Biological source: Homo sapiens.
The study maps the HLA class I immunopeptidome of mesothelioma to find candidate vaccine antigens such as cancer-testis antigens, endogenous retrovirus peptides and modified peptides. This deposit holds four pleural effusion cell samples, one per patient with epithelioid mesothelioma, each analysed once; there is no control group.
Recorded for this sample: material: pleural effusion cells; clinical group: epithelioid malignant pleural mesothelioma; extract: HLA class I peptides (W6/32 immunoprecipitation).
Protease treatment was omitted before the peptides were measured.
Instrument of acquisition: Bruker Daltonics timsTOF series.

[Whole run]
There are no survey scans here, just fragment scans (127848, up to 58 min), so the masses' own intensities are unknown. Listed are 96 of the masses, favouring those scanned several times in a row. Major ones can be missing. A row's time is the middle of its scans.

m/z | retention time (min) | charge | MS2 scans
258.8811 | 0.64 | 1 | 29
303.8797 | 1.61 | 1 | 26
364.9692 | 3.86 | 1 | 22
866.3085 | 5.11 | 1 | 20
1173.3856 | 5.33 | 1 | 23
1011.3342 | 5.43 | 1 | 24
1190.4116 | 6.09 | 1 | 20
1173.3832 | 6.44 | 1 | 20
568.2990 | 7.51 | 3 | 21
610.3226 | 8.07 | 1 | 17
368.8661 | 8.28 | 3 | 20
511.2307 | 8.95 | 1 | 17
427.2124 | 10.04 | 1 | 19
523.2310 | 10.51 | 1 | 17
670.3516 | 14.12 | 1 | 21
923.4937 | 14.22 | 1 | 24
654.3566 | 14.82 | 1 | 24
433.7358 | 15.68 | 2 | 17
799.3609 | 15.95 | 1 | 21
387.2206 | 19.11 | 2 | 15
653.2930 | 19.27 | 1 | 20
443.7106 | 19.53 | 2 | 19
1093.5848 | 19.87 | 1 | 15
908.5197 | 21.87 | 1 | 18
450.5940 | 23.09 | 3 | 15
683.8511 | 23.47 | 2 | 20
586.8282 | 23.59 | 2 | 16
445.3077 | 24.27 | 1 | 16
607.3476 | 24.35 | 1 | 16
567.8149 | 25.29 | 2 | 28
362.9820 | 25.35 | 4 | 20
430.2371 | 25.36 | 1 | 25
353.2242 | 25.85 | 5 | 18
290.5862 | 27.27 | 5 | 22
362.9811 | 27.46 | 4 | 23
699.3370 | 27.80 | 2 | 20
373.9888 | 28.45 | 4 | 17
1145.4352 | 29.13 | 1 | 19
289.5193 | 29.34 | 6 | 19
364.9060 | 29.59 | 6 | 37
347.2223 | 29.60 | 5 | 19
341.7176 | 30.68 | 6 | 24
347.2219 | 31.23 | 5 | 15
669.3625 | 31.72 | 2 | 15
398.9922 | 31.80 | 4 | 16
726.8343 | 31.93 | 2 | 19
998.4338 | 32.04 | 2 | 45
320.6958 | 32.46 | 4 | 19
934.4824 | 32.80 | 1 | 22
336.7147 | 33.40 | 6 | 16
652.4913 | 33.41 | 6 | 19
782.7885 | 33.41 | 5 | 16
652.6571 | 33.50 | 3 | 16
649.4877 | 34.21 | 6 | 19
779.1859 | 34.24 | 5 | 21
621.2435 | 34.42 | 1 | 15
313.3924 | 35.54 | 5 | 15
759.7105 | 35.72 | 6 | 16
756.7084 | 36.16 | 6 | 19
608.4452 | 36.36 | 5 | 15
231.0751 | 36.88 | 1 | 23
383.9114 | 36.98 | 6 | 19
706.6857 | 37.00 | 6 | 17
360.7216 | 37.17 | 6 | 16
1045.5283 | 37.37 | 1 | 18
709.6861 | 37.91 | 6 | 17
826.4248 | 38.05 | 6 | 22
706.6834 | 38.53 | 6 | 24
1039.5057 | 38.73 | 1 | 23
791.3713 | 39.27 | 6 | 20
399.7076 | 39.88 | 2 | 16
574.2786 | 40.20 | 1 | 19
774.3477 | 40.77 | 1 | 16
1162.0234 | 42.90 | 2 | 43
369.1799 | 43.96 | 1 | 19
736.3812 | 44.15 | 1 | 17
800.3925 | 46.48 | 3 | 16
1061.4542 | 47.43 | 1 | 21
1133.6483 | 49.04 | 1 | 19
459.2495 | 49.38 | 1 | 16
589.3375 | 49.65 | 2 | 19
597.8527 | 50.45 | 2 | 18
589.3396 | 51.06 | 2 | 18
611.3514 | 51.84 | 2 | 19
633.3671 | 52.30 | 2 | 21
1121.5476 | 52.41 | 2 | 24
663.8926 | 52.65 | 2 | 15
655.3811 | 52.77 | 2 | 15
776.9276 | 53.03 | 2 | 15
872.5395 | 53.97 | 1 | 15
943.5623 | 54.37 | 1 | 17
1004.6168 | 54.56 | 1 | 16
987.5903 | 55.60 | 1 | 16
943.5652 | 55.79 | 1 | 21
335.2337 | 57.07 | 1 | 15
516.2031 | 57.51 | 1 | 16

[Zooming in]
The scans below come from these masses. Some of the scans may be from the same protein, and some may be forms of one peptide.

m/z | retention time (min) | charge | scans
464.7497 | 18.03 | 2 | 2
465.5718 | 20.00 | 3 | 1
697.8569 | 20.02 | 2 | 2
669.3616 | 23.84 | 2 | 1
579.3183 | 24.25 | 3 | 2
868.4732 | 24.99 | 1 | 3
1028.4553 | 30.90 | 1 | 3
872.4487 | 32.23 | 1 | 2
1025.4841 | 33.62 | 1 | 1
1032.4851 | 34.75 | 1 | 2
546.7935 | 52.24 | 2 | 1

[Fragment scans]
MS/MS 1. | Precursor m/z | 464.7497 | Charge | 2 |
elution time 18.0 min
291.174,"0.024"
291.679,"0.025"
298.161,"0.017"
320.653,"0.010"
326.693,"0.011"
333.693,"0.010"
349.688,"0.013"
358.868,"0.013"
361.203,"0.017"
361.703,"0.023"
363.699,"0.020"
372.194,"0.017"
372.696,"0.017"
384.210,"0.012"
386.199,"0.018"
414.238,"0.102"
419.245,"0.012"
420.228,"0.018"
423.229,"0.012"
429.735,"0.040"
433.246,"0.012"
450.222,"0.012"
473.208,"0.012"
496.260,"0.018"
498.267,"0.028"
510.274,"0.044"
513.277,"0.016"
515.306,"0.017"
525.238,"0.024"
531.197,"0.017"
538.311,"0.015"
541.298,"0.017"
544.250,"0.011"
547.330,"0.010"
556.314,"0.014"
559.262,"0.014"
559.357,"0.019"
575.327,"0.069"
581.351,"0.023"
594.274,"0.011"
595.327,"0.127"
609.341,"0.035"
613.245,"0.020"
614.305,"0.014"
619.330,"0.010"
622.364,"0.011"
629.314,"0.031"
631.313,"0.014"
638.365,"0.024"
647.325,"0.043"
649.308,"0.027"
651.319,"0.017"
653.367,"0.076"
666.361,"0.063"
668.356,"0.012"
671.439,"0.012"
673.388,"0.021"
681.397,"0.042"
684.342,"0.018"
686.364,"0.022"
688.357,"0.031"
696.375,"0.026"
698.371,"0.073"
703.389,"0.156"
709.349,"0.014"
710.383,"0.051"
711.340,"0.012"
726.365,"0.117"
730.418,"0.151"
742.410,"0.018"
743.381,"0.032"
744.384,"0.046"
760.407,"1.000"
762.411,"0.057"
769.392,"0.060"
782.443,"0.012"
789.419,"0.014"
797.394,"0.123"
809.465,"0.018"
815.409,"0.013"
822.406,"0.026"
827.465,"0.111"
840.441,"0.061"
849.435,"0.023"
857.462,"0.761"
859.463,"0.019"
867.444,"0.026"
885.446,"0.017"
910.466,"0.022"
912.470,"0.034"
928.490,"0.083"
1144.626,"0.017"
Peptide: APGQRVGML
Certainty: 0.99
Other contenders: none close
Assigned peaks: y7 760.407; y8 857.462; y6 703.389; internal PGQRVG 595.327; b8 797.394; parent 928.490; y5 575.327; b7 666.361; y8-17 840.441; b5 510.274; b6 609.341; y7-17 743.381; a7 638.365; a6 581.351; y6-17 686.364; y7-17^2+ 372.194; internal PGQRV 538.311

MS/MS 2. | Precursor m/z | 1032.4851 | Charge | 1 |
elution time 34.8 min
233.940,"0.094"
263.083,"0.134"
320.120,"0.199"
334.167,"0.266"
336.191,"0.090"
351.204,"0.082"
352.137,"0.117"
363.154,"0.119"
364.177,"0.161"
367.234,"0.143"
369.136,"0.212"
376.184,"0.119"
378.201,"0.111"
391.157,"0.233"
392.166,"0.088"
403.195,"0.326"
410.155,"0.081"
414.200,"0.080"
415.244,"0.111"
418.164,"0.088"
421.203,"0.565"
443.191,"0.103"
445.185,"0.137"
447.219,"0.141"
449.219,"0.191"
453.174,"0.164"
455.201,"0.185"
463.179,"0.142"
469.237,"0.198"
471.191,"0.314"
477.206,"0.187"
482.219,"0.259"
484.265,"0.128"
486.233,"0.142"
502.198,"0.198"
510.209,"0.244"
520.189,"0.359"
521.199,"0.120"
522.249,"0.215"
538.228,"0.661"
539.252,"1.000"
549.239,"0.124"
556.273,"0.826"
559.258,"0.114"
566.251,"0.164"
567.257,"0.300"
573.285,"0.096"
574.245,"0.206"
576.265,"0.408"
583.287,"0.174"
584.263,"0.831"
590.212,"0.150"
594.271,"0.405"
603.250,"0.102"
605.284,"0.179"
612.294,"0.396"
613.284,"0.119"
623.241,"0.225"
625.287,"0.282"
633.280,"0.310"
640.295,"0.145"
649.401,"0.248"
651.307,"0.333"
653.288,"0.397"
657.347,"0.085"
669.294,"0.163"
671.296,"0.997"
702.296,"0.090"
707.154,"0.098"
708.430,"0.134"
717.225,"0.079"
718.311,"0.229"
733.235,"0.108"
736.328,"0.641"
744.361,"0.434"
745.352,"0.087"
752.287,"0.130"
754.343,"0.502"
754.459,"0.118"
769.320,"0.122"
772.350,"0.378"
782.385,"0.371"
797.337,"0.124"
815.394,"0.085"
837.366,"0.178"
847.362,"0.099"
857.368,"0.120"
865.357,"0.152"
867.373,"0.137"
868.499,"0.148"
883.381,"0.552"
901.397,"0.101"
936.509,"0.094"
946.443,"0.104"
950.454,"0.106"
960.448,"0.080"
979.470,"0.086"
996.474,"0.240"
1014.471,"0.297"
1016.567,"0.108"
Peptide: SYLGYSTEL
Certainty: 0.99
Other contenders: none close
Assigned peaks: b6 671.296; b5 584.263; a5 556.273; b4 421.203; b8-18 883.381; b7-18 754.343; y5-18 594.271; b6-18 653.288; y5 612.294; b7 772.350; y7 782.385; y6-18 651.307; b4-18 403.195; parent-18 1014.471; internal YLG 334.167; y4 449.219; b5-18 566.251; y6 669.294; b3 364.177; b8 901.397; a3 336.191

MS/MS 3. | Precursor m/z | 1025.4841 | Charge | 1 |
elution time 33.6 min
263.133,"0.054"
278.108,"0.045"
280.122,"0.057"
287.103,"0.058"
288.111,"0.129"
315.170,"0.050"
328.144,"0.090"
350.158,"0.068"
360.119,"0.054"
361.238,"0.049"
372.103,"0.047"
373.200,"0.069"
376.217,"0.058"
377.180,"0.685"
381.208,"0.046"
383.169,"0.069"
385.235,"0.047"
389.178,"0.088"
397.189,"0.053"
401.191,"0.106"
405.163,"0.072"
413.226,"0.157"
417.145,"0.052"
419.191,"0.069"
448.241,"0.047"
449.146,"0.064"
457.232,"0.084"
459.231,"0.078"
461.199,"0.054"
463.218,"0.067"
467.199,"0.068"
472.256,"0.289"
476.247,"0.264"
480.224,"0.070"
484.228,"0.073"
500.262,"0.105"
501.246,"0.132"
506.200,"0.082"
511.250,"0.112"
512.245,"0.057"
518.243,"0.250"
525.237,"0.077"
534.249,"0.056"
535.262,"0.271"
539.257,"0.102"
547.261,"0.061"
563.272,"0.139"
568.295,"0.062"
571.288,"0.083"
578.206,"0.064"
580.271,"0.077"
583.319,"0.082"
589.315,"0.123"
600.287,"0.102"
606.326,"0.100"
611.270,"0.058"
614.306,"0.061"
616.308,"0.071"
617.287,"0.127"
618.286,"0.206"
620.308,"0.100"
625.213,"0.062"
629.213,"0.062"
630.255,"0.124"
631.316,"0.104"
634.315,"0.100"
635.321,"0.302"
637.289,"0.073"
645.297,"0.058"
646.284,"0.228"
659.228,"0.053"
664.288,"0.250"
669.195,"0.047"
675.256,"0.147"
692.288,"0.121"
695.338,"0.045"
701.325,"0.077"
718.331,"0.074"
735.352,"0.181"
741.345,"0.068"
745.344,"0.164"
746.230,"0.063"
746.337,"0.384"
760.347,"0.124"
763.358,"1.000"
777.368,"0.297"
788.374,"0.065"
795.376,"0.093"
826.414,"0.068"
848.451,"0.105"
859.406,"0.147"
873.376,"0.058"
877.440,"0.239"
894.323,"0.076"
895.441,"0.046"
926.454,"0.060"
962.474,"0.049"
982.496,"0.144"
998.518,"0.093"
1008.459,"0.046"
Peptide: VYNVSAEIM
Certainty: 0.99
Other contenders: none close
Assigned peaks: b7 763.358; b3 377.180; b7-17 746.337; b4 476.247; a7 735.352; b7-18 745.344; b8-17 859.406; b5 563.272; b6-17 617.287; y6-18 631.316; b6 634.315; a6 606.326; b6-18 616.308; y4 463.218; b2 263.133; parent-17 1008.459

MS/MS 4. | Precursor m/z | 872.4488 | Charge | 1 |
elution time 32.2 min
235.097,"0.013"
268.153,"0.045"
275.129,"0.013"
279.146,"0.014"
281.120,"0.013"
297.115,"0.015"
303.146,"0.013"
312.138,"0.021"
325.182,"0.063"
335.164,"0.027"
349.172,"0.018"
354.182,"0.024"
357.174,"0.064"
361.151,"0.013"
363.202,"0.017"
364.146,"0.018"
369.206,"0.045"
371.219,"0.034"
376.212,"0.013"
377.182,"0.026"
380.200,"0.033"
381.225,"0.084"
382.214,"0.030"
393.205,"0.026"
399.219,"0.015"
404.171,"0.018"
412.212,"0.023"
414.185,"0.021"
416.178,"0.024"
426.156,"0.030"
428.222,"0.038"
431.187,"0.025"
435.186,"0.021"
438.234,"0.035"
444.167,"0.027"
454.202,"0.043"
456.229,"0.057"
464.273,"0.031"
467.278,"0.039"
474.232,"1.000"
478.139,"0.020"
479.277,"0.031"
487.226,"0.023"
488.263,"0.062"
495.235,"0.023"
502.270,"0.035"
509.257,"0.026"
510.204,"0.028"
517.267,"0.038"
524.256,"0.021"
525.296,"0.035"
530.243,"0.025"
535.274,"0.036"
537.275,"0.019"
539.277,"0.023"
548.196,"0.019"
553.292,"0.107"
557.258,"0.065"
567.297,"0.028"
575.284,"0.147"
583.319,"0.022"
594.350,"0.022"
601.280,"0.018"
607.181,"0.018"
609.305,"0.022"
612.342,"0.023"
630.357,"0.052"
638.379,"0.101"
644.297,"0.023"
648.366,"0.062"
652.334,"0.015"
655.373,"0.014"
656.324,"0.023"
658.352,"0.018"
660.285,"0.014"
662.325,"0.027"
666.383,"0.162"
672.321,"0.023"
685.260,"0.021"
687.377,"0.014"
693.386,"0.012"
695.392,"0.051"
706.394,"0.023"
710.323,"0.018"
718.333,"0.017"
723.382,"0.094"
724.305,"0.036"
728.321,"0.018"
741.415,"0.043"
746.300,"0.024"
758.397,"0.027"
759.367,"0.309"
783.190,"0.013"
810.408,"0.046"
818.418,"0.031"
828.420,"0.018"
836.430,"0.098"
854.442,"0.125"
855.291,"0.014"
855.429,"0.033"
Peptide: LPSTPGLGM
Certainty: 0.99
Other contenders: none close
Assigned peaks: y5 474.232; y8 759.367; b7 666.383; y6 575.284; parent-18 854.442; b6 553.292; a7 638.379; b8 723.382; y6-18 557.258; internal PGLG 325.182; b7-18 648.366; internal TPGL 369.206; b6-18 535.274; a6 525.296; parent-17 855.429; y7 662.325; y4 377.182; y7-18 644.297; b4 399.219

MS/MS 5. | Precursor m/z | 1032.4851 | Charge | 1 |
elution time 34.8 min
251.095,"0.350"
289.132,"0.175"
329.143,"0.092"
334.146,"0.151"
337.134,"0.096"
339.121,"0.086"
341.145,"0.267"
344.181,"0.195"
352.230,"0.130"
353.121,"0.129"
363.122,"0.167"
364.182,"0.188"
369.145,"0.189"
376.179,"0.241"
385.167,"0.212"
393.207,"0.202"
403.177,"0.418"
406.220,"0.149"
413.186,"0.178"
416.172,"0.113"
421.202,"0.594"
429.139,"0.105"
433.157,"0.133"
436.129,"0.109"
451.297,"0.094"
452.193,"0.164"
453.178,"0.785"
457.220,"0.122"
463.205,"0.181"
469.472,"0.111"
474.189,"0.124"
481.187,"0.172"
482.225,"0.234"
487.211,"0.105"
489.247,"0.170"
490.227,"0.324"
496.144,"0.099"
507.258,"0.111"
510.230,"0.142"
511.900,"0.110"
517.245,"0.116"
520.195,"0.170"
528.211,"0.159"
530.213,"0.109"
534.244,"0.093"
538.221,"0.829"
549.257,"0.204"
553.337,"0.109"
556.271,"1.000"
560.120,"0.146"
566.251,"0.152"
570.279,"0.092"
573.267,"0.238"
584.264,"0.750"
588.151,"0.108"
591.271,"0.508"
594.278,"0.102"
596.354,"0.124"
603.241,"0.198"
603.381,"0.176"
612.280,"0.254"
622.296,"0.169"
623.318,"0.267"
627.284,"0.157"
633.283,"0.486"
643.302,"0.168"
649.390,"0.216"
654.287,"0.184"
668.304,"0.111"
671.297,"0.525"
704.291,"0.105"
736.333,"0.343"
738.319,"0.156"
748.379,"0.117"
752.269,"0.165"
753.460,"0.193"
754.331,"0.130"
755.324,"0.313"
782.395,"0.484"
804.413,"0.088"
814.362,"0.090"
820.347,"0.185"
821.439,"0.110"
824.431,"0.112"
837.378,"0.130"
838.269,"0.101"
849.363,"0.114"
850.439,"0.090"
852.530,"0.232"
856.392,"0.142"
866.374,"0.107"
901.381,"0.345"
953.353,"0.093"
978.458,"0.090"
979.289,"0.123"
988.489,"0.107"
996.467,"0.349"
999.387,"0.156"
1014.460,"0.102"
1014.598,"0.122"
Same precursor as scan 2 and at about the same time. Recurring here: scan 2's b3, b4, b5, b6, b8 and y5.
Peptide: SYLGYSTEL
Certainty: 0.99
Other contenders: none close
Assigned peaks: a5 556.271; b5 584.264; b4 421.202; b6 671.297; b8 901.381; y5 612.280; a4 393.207; y3-18 344.181; b3 364.182; a6 643.302; b5-18 566.251; b7-18 754.331; parent-18 1014.460

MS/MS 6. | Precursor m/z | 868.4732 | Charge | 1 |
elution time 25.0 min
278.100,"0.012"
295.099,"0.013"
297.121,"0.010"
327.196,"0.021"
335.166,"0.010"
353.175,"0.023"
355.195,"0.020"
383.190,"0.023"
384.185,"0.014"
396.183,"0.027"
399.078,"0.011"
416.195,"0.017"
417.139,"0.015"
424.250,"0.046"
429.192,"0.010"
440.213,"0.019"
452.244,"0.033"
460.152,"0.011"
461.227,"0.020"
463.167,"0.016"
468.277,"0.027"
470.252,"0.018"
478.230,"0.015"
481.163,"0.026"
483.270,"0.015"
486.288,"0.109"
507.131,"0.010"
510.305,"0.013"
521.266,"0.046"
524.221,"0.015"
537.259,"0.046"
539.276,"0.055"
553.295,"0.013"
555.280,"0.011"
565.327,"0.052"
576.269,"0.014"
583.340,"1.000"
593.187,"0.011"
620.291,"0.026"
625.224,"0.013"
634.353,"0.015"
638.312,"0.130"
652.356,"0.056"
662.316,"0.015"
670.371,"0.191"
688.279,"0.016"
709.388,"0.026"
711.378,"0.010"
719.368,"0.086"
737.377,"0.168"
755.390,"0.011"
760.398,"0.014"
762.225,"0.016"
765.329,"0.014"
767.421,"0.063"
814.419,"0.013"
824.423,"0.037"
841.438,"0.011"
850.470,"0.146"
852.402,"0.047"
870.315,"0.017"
Peptide: TPSPPGTVL
Certainty: 0.99
Other contenders: none close
Assigned peaks: y6 583.340; y7 670.371; b8 737.377; b7 638.312; y5 486.288; b8-18 719.368; y8 767.421; y7-18 652.356; y6-18 565.327; b6 537.259; internal PPGTV 452.244; y5-18 468.277; a8 709.388; internal PPGT 353.175; b4 383.190; a4 355.195

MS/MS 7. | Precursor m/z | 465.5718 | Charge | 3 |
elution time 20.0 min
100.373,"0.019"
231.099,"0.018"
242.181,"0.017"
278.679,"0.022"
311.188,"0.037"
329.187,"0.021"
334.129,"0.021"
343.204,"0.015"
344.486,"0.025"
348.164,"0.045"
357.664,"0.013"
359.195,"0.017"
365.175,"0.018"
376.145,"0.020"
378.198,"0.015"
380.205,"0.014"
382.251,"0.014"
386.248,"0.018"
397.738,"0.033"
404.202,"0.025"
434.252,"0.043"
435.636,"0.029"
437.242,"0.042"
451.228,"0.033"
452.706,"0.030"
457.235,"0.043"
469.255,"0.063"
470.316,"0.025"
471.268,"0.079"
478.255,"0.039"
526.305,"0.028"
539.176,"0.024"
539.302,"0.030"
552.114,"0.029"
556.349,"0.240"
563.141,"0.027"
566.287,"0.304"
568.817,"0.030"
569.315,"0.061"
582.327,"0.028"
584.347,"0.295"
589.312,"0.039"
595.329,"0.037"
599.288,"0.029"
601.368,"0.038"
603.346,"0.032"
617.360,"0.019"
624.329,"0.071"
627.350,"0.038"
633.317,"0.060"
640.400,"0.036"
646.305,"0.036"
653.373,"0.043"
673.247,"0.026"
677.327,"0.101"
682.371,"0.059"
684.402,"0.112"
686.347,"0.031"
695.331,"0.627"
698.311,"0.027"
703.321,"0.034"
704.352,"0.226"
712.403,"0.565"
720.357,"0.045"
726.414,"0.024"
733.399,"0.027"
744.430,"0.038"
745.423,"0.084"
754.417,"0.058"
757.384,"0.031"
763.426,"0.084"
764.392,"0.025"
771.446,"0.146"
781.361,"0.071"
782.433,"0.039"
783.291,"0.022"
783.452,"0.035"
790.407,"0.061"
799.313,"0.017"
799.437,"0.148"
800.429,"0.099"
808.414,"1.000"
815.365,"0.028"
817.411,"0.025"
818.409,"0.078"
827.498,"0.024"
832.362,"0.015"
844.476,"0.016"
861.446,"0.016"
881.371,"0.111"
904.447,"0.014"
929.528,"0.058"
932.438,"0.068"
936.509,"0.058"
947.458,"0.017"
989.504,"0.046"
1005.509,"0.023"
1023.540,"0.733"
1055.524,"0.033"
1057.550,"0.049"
Peptide: EEISKLEERVY
Certainty: 0.99
Other contenders: none close
Assigned peaks: y6 808.414; y8 1023.540; y5 695.331; y4 566.287; y5-18 677.327; y10-18^2+ 624.329; y6-18 790.407; b6-18 682.371; y7 936.509; y5^2+ 348.164; y3 437.242; y9^2+ 568.817; y8-18 1005.509; a2 231.099; internal KL 242.181

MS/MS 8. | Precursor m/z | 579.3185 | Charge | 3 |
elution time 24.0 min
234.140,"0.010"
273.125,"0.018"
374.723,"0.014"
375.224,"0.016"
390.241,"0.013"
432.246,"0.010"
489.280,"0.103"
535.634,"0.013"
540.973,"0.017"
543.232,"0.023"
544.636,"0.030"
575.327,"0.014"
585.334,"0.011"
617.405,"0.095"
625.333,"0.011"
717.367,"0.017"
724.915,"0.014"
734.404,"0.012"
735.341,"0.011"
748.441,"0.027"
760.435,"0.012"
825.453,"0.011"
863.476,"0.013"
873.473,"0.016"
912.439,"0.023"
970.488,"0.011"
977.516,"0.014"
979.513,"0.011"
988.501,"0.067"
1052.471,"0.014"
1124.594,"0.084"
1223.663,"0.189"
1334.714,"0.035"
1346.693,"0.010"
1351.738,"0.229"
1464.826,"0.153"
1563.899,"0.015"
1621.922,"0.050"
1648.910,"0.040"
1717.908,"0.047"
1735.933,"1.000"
Peptide: DGVIKVFNDMKVRKS
Certainty: 0.99
Other contenders: none close
Assigned peaks: parent 1735.933; y11 1351.738; y10 1223.663; y12 1464.826; internal KVFN 489.280; y5 617.405; y9 1124.594; b9 988.501; y11-17 1334.714; y6 748.441; y14^3+ 540.973; b8 873.473; y13 1563.899; y6^2+ 374.723; y8 977.516; y3 390.241; y7 863.476; b9-18 970.488; y2 234.140; y7^2+ 432.246; b12 1346.693

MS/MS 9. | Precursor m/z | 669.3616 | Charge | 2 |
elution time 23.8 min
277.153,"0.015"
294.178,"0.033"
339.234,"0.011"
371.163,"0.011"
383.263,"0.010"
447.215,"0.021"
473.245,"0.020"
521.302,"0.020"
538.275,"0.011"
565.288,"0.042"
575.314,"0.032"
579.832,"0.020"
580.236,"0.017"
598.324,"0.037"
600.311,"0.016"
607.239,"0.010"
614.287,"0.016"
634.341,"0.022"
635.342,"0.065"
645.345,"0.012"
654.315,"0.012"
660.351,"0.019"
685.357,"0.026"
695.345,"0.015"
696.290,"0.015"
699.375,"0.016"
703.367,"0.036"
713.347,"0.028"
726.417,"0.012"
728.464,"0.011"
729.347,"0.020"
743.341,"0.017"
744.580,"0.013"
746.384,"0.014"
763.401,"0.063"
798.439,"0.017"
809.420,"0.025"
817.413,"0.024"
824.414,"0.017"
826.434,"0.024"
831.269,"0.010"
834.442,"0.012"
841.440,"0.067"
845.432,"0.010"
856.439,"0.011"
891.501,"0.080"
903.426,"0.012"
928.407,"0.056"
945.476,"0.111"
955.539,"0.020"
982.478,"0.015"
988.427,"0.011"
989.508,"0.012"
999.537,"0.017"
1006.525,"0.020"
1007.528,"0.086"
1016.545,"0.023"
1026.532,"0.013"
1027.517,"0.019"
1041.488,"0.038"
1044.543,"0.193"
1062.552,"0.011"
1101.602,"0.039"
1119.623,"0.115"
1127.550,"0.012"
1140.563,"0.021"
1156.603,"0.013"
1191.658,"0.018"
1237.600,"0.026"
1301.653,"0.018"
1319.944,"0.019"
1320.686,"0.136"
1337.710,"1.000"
Peptide: AFLDKQNQVKF
Certainty: 0.99
Other contenders: none close
Assigned peaks: parent 1337.710; b9 1044.543; y9 1119.623; b8 945.476; y7 891.501; y5 635.342; y6 763.401; y9-18 1101.602; b6 703.367; y2 294.178; b5 575.314; b6-18 685.357; b7 817.413; a9 1016.545; b4 447.215; b8^2+ 473.245; y4 521.302; y8 1006.525; b9-17 1027.517; parent-18^2+ 660.351; y2-17 277.153; y6-17 746.384; b9-18 1026.532; y8-17 989.508; internal QNQ 371.163

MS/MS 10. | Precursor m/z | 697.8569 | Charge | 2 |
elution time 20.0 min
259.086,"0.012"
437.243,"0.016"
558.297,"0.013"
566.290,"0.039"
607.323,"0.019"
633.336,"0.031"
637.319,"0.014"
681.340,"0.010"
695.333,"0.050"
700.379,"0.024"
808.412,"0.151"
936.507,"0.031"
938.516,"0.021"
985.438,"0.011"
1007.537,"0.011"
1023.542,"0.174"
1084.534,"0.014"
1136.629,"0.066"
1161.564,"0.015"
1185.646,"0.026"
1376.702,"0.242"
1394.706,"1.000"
The same neutral mass as scan 7, in a different charge state and at about the same time. Recurring here: that scan's y3, y4, y5, y6, y7 and y8.
Peptide: EEISKLEERVY
Certainty: 0.99
Other contenders: none close
Assigned peaks: parent 1394.706; y8 1023.542; y6 808.412; y9 1136.629; y5 695.333; y4 566.290; y10^2+ 633.336; y7 936.507; b6 700.379; b10^2+ 607.323; y3 437.243; b2 259.086

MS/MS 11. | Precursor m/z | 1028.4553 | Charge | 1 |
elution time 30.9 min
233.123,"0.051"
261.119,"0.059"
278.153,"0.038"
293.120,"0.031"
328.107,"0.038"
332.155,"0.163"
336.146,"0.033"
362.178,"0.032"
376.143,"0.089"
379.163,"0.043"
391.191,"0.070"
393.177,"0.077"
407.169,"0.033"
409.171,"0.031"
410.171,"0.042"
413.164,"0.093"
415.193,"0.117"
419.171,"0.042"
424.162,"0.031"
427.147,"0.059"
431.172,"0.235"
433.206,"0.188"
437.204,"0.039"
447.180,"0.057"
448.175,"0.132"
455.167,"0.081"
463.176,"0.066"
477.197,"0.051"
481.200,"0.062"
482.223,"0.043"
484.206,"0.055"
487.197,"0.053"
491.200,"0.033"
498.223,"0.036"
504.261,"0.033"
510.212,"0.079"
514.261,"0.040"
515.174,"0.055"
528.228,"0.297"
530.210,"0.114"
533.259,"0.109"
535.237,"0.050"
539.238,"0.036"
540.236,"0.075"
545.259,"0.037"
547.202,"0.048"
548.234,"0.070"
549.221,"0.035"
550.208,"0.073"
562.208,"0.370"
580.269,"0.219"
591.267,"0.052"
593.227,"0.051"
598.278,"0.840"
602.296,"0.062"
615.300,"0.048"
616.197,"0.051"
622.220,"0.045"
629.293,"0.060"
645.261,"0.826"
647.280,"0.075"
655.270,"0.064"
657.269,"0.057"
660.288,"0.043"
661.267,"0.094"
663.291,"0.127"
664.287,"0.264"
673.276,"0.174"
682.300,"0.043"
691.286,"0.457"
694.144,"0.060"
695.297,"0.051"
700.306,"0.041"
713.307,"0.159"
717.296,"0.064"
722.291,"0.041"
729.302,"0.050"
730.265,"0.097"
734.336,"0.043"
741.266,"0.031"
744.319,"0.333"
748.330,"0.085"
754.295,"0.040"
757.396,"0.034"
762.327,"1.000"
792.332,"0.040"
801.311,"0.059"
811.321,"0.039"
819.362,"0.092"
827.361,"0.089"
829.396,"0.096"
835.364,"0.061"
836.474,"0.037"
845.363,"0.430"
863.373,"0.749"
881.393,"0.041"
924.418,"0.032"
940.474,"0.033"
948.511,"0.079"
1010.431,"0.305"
Peptide: TVDDPYATF
Certainty: 0.99
Other contenders: none close
Assigned peaks: b7 762.327; y5 598.278; b8 863.373; b6 691.286; b8-18 845.363; b7-18 744.319; parent-18 1010.431; b5 528.228; b4 431.172; y5-18 580.269; internal PYAT 433.206; b6-18 673.276; internal PYA 332.155; y6 713.307; a6 663.291; b4-18 413.164; internal DPY 376.143; b5-18 510.212; a8 835.364; internal PY 261.119; internal DPYA 447.180; y6-18 695.297; internal PY-28 233.123; a7 734.336; internal DDP 328.107

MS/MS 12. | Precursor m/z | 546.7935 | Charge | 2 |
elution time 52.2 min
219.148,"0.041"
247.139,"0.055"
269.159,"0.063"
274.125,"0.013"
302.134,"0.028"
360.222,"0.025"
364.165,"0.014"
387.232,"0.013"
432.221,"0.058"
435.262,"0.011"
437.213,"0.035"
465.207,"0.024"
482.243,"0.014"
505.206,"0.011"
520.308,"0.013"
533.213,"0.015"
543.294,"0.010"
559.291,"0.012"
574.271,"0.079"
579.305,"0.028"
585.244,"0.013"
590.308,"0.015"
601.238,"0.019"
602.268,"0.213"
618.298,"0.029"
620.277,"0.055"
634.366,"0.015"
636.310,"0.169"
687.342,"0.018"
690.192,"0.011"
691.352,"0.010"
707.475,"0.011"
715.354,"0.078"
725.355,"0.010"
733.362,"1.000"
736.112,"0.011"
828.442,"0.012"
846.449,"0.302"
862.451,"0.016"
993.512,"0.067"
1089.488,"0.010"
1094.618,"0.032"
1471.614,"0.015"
Peptide: VFLPGFYHL
Certainty: 0.99
Other contenders: none close
Assigned peaks: y6 733.362; y7 846.449; internal PGFYH 602.268; y5 636.310; y8 993.512; y2 269.159; y3 432.221; b2 247.139; a2 219.148; b3 360.222; internal PGFY 465.207

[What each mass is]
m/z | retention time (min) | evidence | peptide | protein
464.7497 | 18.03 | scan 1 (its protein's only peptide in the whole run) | APGQRVGML | SREBF1 (rests on one peptide)
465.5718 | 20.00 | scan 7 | EEISKLEERVY | MSR1
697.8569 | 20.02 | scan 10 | EEISKLEERVY | MSR1
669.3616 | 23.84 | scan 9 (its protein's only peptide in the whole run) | AFLDKQNQVKF | ITGA4 (rests on one peptide)
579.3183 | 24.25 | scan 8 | DGVIKVFNDMKVRKS | CFL1
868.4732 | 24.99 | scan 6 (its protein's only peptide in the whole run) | TPSPPGTVL | NOTCH2 (rests on one peptide)
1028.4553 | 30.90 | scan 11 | TVDDPYATF | CFL1
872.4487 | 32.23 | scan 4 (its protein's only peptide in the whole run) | LPSTPGLGM | TMED4 (rests on one peptide)
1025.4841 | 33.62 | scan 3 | VYNVSAEIM | MSR1
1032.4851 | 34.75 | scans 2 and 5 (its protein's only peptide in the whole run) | SYLGYSTEL | ITGAX (or a close relative) (rests on one peptide)
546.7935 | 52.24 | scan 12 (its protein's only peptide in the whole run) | VFLPGFYHL | TMEM230 (rests on one peptide)

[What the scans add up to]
- Scans 3, 7 and 10: 2 peptides of Macrophage scavenger receptor types I and II (MSR1, P21757). These scans cover residues 210-227 of its 451 residues.
- Scans 8 and 11: 2 peptides of Cofilin-1 (CFL1, P23528). These scans cover residues 9-23 and 63-71 of its 166 residues.